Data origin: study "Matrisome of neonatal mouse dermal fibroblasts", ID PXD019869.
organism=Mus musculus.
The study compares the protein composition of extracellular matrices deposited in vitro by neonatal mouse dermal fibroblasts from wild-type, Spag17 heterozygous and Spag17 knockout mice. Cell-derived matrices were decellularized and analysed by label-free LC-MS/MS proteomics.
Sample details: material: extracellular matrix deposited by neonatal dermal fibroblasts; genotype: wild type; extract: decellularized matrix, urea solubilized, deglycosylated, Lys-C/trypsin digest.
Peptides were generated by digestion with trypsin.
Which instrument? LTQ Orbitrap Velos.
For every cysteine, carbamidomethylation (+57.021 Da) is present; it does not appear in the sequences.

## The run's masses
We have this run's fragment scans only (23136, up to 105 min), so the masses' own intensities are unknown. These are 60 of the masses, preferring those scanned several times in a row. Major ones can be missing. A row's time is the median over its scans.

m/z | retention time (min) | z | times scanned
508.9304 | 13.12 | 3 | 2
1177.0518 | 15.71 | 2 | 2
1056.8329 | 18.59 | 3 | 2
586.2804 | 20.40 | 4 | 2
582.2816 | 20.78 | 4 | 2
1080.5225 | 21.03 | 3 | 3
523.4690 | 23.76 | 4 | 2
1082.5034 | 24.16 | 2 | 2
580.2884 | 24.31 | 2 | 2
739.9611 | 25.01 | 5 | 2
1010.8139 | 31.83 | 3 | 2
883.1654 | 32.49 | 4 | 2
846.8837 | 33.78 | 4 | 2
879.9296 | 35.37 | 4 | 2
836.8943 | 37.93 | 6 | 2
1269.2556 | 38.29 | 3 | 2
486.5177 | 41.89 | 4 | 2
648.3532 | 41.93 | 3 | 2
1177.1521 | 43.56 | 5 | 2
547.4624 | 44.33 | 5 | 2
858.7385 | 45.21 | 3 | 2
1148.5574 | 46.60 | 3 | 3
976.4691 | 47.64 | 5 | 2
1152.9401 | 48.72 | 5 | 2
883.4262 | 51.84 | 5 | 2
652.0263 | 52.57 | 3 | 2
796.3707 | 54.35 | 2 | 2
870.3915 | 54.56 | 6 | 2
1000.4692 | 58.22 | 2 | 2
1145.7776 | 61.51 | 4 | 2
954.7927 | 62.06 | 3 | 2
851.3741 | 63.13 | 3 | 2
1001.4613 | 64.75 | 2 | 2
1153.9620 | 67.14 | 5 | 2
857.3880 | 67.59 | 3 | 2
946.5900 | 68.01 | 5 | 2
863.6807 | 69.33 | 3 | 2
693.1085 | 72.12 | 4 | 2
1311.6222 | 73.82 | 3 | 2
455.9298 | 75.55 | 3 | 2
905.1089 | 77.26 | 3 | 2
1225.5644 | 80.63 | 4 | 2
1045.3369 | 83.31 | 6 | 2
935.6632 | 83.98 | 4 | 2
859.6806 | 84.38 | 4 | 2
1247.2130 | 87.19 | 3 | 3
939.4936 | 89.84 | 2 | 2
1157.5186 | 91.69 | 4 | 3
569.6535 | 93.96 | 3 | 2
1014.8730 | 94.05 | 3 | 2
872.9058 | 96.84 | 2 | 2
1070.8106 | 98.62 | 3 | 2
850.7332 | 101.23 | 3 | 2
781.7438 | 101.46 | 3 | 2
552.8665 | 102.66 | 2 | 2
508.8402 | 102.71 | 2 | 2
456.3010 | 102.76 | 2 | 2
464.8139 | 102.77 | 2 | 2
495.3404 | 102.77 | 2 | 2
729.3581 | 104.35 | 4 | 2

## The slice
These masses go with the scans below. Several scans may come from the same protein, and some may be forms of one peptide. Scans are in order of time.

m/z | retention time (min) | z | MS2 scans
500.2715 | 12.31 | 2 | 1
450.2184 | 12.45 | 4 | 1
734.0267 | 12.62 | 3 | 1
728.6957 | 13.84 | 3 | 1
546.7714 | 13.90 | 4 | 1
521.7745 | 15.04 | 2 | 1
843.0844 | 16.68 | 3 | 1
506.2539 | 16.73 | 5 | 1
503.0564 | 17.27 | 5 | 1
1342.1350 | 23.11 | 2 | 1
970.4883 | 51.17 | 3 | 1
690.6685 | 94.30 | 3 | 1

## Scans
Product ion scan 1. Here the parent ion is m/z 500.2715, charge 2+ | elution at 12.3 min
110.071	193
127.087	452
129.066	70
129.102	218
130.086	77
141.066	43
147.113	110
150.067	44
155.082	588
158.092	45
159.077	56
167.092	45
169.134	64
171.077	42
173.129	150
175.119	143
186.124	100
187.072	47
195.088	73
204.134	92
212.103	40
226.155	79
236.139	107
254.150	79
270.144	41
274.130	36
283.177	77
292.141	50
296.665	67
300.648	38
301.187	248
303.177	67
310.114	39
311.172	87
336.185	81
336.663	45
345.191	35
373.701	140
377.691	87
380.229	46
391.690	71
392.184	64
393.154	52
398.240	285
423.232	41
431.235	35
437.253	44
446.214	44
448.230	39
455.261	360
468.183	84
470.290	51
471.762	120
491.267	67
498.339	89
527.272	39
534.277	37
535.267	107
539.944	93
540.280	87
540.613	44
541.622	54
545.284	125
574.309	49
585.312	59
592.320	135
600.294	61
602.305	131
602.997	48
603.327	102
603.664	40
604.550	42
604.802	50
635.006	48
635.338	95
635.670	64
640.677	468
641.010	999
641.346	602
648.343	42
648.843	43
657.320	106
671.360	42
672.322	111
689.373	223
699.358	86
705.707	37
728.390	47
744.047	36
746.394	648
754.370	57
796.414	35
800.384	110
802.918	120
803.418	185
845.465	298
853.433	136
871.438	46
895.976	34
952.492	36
Putative IDs:
1) GPVGPHGPPGK | almost certain, 99%
Annotated peaks:
y8	746.39
b2	155.08
a2	127.09
y5	455.26
y9	845.47
y4	398.24
y3	301.19
y7	689.37
y1-H2O	129.10
immonium H	110.07
y8 2+	373.70
b10	853.43
y6	592.32
b7	602.31
b6	545.28
y10 2+	471.76
y1	147.11
b3-H2O	236.14
y2-H2O	186.12
y2	204.13
b4	311.17
b8	699.36
b3	254.15
a3	226.16
y3-H2O	283.18
y1-NH3	130.09
internal-HG	195.09
y6 2+	296.67
precursor-H2O 2+	491.27
internal-GPH	292.14
a7	574.31
y4-H2O	380.23
internal-HG-CO	167.09
a8	671.36
y9 2+	423.23
b6-H2O	527.27
y7 2+	345.19
b9	796.41

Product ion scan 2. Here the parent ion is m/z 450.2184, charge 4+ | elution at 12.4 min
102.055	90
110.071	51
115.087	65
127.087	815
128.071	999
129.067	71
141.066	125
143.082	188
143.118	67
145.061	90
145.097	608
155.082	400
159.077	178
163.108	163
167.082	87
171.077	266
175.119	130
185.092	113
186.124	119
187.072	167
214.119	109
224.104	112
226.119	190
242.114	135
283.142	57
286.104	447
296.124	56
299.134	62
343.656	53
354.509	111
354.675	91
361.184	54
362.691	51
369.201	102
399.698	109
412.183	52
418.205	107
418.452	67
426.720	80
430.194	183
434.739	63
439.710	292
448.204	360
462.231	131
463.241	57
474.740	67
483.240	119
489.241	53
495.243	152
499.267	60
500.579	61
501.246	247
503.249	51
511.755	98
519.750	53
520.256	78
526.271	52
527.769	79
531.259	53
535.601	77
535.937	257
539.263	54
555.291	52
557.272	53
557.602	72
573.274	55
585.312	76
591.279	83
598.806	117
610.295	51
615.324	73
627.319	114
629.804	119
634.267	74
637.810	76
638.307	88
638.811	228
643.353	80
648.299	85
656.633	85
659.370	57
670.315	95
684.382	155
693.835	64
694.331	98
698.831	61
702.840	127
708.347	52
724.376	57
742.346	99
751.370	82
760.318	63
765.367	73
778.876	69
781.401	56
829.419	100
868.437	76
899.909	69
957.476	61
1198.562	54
Putative IDs:
1) GAP(+15.99)GP(+15.99)QGPRGDKGETGER | less likely, 20%
2) GAP(+15.99)GPQGP(+15.99)RGDKGETGER | less likely, 15%
Positional isomers that this scan does not fully resolve.
Annotated peaks (top candidate):
b3	242.11
y4	462.23
y1	175.12
y12 2+	629.80
b3-H2O	224.10
a3	214.12
y16 4+	418.21
immonium E	102.06
y6	648.30
y5	591.28
y16 3+ isotope	557.60
b2	129.07
y15 2+	778.88
y16 4+ isotope	418.45
y13 2+	693.84
b4	299.13
y14 3+	500.58
y5-H2O	573.27
y3	361.18
y16 3+	557.27
b5	412.18

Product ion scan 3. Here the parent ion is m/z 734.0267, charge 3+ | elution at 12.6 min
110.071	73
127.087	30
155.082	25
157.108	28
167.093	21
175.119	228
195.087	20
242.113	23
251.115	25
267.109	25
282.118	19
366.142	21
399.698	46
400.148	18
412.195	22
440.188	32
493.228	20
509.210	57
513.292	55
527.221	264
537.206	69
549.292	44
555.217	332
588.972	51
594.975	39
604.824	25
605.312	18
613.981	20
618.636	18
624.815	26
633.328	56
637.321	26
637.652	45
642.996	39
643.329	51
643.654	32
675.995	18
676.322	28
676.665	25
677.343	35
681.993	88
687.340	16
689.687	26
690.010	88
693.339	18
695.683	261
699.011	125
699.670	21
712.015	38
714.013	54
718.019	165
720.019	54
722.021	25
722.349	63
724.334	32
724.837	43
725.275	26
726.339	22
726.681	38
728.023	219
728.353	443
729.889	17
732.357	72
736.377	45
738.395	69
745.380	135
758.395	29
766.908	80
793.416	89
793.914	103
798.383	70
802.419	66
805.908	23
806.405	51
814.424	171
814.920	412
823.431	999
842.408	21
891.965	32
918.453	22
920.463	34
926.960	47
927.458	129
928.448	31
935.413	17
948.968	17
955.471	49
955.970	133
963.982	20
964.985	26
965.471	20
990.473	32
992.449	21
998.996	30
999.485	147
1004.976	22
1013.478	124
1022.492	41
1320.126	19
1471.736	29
Putative IDs:
1) DGTSGHP(+15.99)GPIGPP(+15.99)GPRGNRGER | more likely than not, 65%
Annotated peaks:
y16 2+	823.43
precursor-NH3 3+	728.35
y16-NH3 2+	814.92
b6	555.22
a6	527.22
y21 3+	695.68
y1	175.12
precursor-H2O 3+	728.02
y16-H2O 2+	814.42
b21 2+	1013.48
y15 2+	766.91
immonium H	110.07
y14 2+	738.40
b6-H2O	537.21
y12 2+	633.33
y19 3+ isotope	643.33
y19-NH3 2+	955.47
y19 3+	643.00
b19 2+	920.46
y17 2+	891.97
internal-GP-CO	127.09
y15-NH3 2+	758.40
y1-H2O	157.11
b8	725.28
y12-NH3 2+	624.82
y11 2+	604.82
internal-HP(+15.99)	251.12
internal-GP	155.08
b21-NH3 2+	1004.98
b18 2+	842.41
b11	992.45
internal-GH-CO	167.09
internal-GH	195.09
y19 2+	963.98
internal-SGH	282.12
b5-H2O	400.15
y14-NH3 2+	729.89
b20 2+	948.97
b10	935.41

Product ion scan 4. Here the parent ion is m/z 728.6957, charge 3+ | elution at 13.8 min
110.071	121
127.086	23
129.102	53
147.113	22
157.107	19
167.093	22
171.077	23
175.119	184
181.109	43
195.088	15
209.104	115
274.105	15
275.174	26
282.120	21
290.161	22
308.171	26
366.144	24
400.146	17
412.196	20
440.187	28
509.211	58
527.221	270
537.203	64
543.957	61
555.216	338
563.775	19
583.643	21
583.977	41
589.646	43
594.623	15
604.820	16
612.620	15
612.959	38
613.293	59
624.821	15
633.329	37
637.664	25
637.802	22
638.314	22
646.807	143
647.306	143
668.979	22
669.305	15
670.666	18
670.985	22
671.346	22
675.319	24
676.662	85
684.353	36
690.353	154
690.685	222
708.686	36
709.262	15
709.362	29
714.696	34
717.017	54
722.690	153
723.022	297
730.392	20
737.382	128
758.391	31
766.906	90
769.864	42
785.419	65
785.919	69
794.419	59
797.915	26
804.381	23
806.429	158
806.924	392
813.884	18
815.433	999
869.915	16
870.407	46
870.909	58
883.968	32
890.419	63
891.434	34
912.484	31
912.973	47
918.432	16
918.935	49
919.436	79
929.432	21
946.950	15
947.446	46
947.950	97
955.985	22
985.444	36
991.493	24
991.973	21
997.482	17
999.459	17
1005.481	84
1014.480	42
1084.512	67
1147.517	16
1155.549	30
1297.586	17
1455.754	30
Putative IDs:
1) DGTSGHPGPIGPP(+15.99)GPRGNRGER | less likely, 30%
Annotated peaks:
y16 2+	815.43
y16-NH3 2+	806.92
b6	555.22
precursor-NH3 3+	723.02
a6	527.22
y21 3+ isotope	690.69
y1	175.12
y16-H2O 2+	806.43
y21 3+	690.35
precursor-H2O 3+	722.69
immonium H	110.07
y15 2+	766.91
b21 2+	1005.48
b10	919.44
b6-H2O	537.20
b14-H2O 2+	613.29
y12 2+	633.33
a10	891.43
y17 2+	883.97
y18 2+	912.48
y15-NH3 2+	758.39
y19 3+	637.66
internal-P(+15.99)G	171.08
y20 3+	671.35
y19 2+	955.99
internal-GH-CO	167.09
internal-SGH	282.12
y1-H2O	157.11
b5-H2O	400.15
y11 2+	604.82
y12-NH3 2+	624.82
b3	274.11
internal-GH	195.09

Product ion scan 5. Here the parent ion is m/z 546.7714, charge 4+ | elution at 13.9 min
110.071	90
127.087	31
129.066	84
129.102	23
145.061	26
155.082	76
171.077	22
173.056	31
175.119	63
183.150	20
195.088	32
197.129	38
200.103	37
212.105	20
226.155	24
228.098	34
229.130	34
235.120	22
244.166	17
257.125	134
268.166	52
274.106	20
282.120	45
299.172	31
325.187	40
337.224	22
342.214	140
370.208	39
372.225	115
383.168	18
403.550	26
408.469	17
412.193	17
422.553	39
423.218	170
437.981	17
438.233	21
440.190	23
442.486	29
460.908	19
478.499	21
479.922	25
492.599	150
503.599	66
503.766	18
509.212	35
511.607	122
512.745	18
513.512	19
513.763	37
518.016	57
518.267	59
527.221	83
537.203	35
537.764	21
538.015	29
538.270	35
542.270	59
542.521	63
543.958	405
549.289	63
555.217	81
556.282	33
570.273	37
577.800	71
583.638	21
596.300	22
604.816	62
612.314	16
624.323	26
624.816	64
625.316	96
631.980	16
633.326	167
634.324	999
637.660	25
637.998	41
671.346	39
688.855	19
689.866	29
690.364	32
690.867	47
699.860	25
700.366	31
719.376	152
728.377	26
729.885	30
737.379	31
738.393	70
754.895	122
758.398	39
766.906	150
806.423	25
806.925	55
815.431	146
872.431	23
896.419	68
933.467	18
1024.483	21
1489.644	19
Putative IDs:
1) DGTSGHPGPIGPP(+15.99)GPRGNRGER | about even, 60%
Annotated peaks:
y16 3+	543.96
y12 2+	633.33
y15 2+	766.91
y14 3+	492.60
y16 2+	815.43
y15 3+	511.61
y12-NH3 2+ isotope	625.32
immonium H	110.07
a6	527.22
b6	555.22
y14 2+	738.39
y12-NH3 2+	624.82
y1	175.12
precursor-NH3 4+	542.52
y11 2+	604.82
precursor-H2O 4+	542.27
y21 4+ isotope	518.27
y21 4+	518.02
y16-NH3 2+	806.93
internal-GPI	268.17
y13 2+ 2nd isotope	690.87
internal-SGH	282.12
y19 3+ isotope	638.00
internal-GPIG	325.19
y20 3+	671.35
y12 3+	422.55
y15-NH3 2+	758.40
b6-H2O	537.20
y10 2+	556.28
y13 2+ isotope	690.36
b2	173.06
y14-NH3 2+	729.89
y13 2+	689.87
y11 3+	403.55
a2	145.06
y12-H2O 2+	624.32
y19 3+	637.66
y16-H2O 2+	806.42
y11-NH3 2+	596.30
y19 4+	478.50
b3	274.11
internal-TSGH	383.17

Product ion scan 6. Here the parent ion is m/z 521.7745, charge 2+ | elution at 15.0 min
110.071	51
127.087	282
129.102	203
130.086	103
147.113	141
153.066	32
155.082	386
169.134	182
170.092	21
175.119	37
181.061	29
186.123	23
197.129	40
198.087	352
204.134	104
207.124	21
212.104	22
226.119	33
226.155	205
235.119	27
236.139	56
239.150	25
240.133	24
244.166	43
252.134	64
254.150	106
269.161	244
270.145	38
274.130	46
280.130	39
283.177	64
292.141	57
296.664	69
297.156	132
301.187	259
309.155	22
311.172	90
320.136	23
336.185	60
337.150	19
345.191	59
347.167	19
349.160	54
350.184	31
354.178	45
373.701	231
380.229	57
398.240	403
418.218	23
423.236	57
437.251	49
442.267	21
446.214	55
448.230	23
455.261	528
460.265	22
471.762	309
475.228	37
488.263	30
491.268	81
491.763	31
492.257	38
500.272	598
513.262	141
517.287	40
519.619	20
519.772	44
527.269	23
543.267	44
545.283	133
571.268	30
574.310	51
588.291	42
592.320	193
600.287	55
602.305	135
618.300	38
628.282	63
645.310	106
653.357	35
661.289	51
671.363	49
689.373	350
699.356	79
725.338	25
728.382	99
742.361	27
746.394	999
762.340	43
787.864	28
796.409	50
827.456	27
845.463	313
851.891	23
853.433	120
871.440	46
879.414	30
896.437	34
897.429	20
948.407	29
Relative to scan 1, the neutral mass is about 43.01 Da heavier. The peaks in common include that scan's y6 2+, y7, y7 2+, y8, y8 2+, y9, y9 2+ and y10 2+. Shifted by that mass: that scan's b2 to 198.09, b3 to 297.16, b4 to 354.18, b6 to 588.29, b7 to 645.31.
Putative IDs:
1) (+43.01)-GPVGPHGPPGK | more likely than not, 80%
Annotated peaks:
y8	746.39
y5	455.26
y4	398.24
internal-GP	155.08
b2	198.09
y7	689.37
y9	845.46
y10 2+	471.76
internal-GP-CO	127.09
y3	301.19
a3	269.16
y8 2+	373.70
y1-H2O	129.10
y6	592.32
internal-PV-CO	169.13
precursor-NH3 2+	513.26
y1	147.11
internal-PVGPHG	545.28
b3	297.16
internal-PVG	254.15
b7	645.31
y2	204.13
y1-NH3	130.09
y6 2+	296.66
internal-GPP	252.13
y3-H2O	283.18
y7 2+	345.19
y4-H2O	380.23
y9 2+	423.24
internal-GPH	292.14
internal-GPHG	349.16
immonium H	110.07
b4	354.18
internal-PHGPPG	543.27
b6	588.29
internal-PV	197.13
b10	896.44
internal-PVGPH	488.26
b8	742.36
internal-PH	235.12
y2-H2O	186.12
internal-GPPG	309.16
a2	170.09
internal-PH-CO	207.12

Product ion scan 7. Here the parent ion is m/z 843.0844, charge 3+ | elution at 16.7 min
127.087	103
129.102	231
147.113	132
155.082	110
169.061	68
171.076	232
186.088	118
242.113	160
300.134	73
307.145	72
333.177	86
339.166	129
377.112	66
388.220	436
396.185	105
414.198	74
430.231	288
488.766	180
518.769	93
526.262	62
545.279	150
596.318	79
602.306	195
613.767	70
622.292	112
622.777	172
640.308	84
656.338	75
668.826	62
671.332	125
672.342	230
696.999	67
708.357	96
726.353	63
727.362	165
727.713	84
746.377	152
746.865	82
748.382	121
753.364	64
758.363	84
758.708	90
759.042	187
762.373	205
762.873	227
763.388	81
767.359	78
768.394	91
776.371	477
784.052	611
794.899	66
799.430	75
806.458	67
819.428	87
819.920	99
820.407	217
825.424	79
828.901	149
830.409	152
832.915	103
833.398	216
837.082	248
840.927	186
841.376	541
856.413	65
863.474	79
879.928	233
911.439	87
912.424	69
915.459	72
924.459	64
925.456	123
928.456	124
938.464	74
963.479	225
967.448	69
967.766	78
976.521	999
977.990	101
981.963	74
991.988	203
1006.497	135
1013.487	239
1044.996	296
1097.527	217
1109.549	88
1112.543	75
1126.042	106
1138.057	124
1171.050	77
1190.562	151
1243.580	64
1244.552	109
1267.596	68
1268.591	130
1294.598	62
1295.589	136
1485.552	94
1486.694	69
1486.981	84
Putative IDs:
1) GPVGPHGPP(+15.99)GKDGTSGHP(+15.99)GPIGP(+15.99)PGPR | less likely, 20%
2) GPVGPHGP(+15.99)PGKDGTSGHP(+15.99)GPIGPP(+15.99)GPR | less likely, 20%
Positional isomers that this scan does not fully resolve.
Annotated peaks (top candidate):
y10	976.52
b17 2+	776.37
precursor-H2O 3+	837.08
y20 2+	963.48
y21 2+	991.99
b7	602.31
y24 3+ isotope	759.04
y10 2+	488.77
b6	545.28
y14-NH3 2+	671.33
b2	155.08
a2	127.09
y15 2+	708.36
y24 3+	758.71
y9	863.47
y6	596.32
b17-H2O 2+	767.36
b12	1112.54
internal-P(+15.99)GKD	414.20
y8	806.46

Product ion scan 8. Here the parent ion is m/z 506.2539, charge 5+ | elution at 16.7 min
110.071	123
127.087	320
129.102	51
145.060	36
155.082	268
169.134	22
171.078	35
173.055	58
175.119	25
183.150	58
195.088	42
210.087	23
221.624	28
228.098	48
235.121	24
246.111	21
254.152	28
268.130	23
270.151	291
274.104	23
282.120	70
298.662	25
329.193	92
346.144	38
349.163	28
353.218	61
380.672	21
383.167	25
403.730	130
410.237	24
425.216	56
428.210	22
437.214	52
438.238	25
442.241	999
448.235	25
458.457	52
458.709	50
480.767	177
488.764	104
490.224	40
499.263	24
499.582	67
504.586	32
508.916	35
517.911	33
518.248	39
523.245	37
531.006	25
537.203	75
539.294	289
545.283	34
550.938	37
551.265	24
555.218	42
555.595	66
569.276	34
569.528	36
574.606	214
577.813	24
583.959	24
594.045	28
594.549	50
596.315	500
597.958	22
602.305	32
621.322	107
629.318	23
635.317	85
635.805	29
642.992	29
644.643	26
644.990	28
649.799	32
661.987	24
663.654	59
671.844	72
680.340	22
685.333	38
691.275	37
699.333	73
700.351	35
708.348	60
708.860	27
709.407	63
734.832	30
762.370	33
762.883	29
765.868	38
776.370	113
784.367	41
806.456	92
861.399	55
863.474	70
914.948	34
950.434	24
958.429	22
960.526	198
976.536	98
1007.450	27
Relative to scan 1, this peptide measures about 1527.70 Da heavier. Shared peaks include scan 1's b2, b3, b6 and b7.
Putative IDs:
1) GPVGPHGPP(+15.99)GKDGTSGHP(+15.99)GPIGPP(+15.99)GPR | about even, 55%
2) GPVGPHGPP(+15.99)GKDGTSGH(+15.99)PGPIGPP(+15.99)GPR | less likely, 10%
Positional isomers that this scan does not fully resolve.
Annotated peaks (top candidate):
y4	442.24
y6	596.32
a2	127.09
y5 2+	270.15
y5	539.29
b2	155.08
b19 3+	574.61
y8 2+	403.73
immonium H	110.07
b17 2+	776.37
y10 2+	488.76
y10	976.54
y3	329.19
y8	806.46
b16-NH3 2+	699.33
y9	863.47
internal-SGH	282.12
b18 3+	555.60
y7	709.41
y15 2+	708.35
b22 3+	663.65
internal-DG	173.06
y4-NH3	425.22
b19 2+	861.40
internal-GTS-H2O	228.10
internal-HG	195.09
b17 3+ isotope	518.25
y16 2+	765.87
internal-SG	145.06
internal-P(+15.99)G	171.08
b6	545.28
y19 2+	914.95
b17 3+	517.91
b7	602.31
b14 2+	635.81
internal-GPHG	349.16
b3	254.15
y4 2+	221.62
b21 3+	644.64
y6 2+	298.66
internal-TSGH	383.17
y1	175.12
internal-P(+15.99)GPIG	438.24
b11 2+	499.26
internal-PH	235.12
internal-GPP(+15.99)	268.13
internal-DGT	274.10
y13 2+	629.32
internal-GTS	246.11

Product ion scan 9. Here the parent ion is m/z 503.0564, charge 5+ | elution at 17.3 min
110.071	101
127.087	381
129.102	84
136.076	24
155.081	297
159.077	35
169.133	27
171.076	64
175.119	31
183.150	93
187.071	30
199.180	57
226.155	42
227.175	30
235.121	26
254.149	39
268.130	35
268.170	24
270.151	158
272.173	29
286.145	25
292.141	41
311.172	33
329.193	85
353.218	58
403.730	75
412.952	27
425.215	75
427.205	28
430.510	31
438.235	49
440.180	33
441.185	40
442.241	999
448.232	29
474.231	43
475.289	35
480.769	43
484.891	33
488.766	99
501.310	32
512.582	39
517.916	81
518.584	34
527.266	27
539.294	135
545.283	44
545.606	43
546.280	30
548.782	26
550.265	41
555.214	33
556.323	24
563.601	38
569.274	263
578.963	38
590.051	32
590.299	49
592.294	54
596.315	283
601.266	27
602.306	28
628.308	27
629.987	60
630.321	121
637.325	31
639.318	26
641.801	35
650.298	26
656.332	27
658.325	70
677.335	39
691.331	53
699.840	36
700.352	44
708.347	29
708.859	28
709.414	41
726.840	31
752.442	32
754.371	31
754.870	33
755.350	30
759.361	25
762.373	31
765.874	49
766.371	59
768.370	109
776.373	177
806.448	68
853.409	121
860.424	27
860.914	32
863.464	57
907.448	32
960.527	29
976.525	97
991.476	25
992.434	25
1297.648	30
Compared with scan 1, the neutral mass is about 1511.72 Da heavier. The peaks in common include scan 1's b2, b3, b4, b6 and b7.
Putative IDs:
1) GPVGPHGPPGKDGTSGHP(+15.99)GPIGPP(+15.99)GPR | more likely than not, 70%
Annotated peaks:
y4	442.24
a2	127.09
b2	155.08
y6	596.32
b19 3+	569.27
y5 2+	270.15
y5	539.29
b19 2+	853.41
b17 2+	768.37
immonium H	110.07
y10 2+	488.77
y10	976.53
y3	329.19
y4-NH3	425.22
y8 2+	403.73
b22 3+	658.33
y8	806.45
internal-P(+15.99)G	171.08
y16 2+ isotope	766.37
y9	863.46
b16-NH3 2+	691.33
y16 2+	765.87
internal-P(+15.99)GPIG	438.24
b6	545.28
a3	226.16
internal-GPH	292.14
b18 3+	550.27
b3	254.15
b17 3+	512.58
b16 2+	699.84
internal-GT	159.08
internal-P(+15.99)GP	268.13
b4	311.17
y20 3+	637.33
y1	175.12
y15 2+	708.35
y2	272.17
b7	602.31
y21 3+	656.33
b6-H2O	527.27
b12 2+	548.78
internal-PH	235.12
b21 3+	639.32
b17-H2O 2+	759.36

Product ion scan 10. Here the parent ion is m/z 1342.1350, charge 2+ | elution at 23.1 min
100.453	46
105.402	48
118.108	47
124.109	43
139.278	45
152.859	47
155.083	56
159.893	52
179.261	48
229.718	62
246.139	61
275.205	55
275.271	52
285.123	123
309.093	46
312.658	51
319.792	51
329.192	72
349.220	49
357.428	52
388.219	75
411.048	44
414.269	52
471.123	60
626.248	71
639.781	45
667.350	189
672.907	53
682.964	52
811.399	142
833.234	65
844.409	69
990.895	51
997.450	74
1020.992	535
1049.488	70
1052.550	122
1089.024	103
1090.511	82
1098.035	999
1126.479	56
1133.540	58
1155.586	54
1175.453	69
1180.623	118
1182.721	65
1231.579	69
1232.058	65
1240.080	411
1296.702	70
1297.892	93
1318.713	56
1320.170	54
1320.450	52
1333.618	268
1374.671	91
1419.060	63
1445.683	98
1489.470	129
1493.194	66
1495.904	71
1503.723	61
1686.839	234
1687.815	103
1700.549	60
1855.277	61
Putative IDs:
1) GFP(+15.99)GNPGPP(+15.99)GSP(+15.99)GAAGHQGAIGSP(+15.99)GPAGPR | less likely, 30%
Annotated peaks:
y25 2+	1098.04
y23 2+	1020.99
y28 2+	1240.08
precursor-NH3 2+	1333.62
y19	1686.84
y7	667.35
y9	811.40
y12	1052.55
y13	1180.62
y25-H2O 2+	1089.02
y15	1374.67
b11	997.45
y3	329.19
b7-NH3	626.25
y24 2+	1049.49
y28-NH3 2+	1231.58

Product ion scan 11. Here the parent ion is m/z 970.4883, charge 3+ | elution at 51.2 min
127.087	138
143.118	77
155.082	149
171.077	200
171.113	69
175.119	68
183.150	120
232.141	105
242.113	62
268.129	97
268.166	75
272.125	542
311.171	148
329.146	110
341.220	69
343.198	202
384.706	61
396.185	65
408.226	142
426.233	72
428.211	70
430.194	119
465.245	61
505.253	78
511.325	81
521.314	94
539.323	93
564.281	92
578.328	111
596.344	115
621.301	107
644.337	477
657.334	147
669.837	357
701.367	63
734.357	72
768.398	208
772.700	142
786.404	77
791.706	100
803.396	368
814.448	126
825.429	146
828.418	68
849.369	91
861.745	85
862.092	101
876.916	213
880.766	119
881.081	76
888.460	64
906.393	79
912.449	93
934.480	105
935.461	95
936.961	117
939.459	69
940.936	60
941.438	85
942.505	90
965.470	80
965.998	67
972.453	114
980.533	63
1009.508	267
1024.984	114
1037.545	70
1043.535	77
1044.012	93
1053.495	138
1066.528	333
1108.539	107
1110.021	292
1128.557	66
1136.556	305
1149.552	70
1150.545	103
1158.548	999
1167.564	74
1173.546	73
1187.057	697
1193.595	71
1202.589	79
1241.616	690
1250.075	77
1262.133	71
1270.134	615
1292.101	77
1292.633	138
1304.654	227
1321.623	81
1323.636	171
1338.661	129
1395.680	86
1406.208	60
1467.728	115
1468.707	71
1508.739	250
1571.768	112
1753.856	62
Putative IDs:
1) VGDVGPLGERGPP(+15.99)GPP(+15.99)GPP(+15.99)GEQGLP(+15.99)GIEGR | more likely than not, 70%
Annotated peaks:
y12	1241.62
y26 2+	1270.13
b3	272.13
y6	644.34
y16 2+	803.40
y13 2+	669.84
y23 2+	1136.56
y15	1508.74
b14	1304.65
y13	1338.66
y8	814.45
y19 2+	936.96
b17	1571.77
internal-GDVG	329.15
y12 2+	621.30
y2	232.14
internal-GPP(+15.99)	268.13
y9	942.51
y14	1395.68
y13-NH3	1321.62
y20 2+	965.47
y21 2+	1043.54
b17 2+	786.40
internal-GPL	268.17
b5	428.21
b11	1037.55
y1	175.12
y11	1128.56
b15 2+	701.37
b10	980.53

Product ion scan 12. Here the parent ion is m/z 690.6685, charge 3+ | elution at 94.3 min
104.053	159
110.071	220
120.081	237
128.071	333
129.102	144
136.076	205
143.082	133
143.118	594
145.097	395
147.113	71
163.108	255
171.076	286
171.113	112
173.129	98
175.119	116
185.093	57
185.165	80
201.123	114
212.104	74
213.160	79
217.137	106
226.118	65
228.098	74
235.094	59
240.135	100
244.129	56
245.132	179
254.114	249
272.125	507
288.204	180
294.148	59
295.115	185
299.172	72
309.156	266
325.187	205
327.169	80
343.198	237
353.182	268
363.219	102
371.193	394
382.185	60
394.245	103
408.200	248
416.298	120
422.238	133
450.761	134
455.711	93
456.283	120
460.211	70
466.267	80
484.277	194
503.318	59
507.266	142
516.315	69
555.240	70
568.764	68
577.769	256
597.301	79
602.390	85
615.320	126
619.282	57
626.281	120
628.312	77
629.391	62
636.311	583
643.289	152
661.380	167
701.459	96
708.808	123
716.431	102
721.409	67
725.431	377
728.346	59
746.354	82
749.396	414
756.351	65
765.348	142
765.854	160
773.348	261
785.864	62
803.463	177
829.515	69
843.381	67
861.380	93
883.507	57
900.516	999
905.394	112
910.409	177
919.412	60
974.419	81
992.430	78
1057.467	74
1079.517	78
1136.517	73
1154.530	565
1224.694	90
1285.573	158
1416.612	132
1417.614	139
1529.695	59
Putative IDs:
1) GLP(+15.99)GTVIMMPFHFASSSM(+15.99)K | almost certain, 99%
Annotated peaks:
a2	143.12
y10	1154.53
internal-P(+15.99)GT	272.13
internal-P(+15.99)GTV	371.19
y7	773.35
y10 2+	577.77
internal-P(+15.99)GT-H2O	254.11
immonium F	120.08
immonium H	110.07
internal-P(+15.99)GTVI	484.28
y8	910.41
y13 2+ isotope	765.85
immonium M	104.05
y11	1285.57
y11 2+	643.29
y1-H2O	129.10
y13 2+	765.35
y12 isotope	1417.61
y12	1416.61
internal-P(+15.99)GTVIM	615.32
y12 2+	708.81
y6	626.28
b2	171.11
y8 2+	455.71
y9	1057.47
y10-H2O	1136.52
y1	147.11
y5	555.24
y10-H2O 2+	568.76
y13-H2O 2+	756.35
internal-PFH	382.19
y2	294.15
y13	1529.70

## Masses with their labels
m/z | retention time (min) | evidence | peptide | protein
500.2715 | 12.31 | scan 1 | GPVGPHGPPGK | Col3a1
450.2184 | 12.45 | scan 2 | GAP(+15.99)GP(+15.99)QGPRGDKGETGER (only a guess) | Col3a1, if the peptide is right
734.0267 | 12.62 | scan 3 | DGTSGHP(+15.99)GPIGPP(+15.99)GPRGNRGER (uncertain) | Col3a1, if the peptide is right
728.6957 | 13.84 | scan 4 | DGTSGHPGPIGPP(+15.99)GPRGNRGER (only a guess) | Col3a1, if the peptide is right
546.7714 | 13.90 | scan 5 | DGTSGHPGPIGPP(+15.99)GPRGNRGER (uncertain) | Col3a1, if the peptide is right
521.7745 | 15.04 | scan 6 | (+43.01)-GPVGPHGPPGK (uncertain) | Col3a1, if the peptide is right
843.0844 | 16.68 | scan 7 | GPVGPHGPP(+15.99)GKDGTSGHP(+15.99)GPIGP(+15.99)PGPR (only a guess) | Col3a1, if the peptide is right
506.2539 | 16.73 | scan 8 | GPVGPHGPP(+15.99)GKDGTSGHP(+15.99)GPIGPP(+15.99)GPR (uncertain) | Col3a1, if the peptide is right
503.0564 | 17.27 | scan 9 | GPVGPHGPPGKDGTSGHP(+15.99)GPIGPP(+15.99)GPR (uncertain) | Col3a1, if the peptide is right
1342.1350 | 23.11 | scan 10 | GFP(+15.99)GNPGPP(+15.99)GSP(+15.99)GAAGHQGAIGSP(+15.99)GPAGPR (only a guess) | Col3a1, if the peptide is right
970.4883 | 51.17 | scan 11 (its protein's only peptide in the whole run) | VGDVGPLGERGPP(+15.99)GPP(+15.99)GPP(+15.99)GEQGLP(+15.99)GIEGR (uncertain) | Col5a3, if the peptide is right (rests on one peptide)
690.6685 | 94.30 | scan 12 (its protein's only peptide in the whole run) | GLP(+15.99)GTVIMMPFHFASSSM(+15.99)K | Col5a3 (rests on one peptide)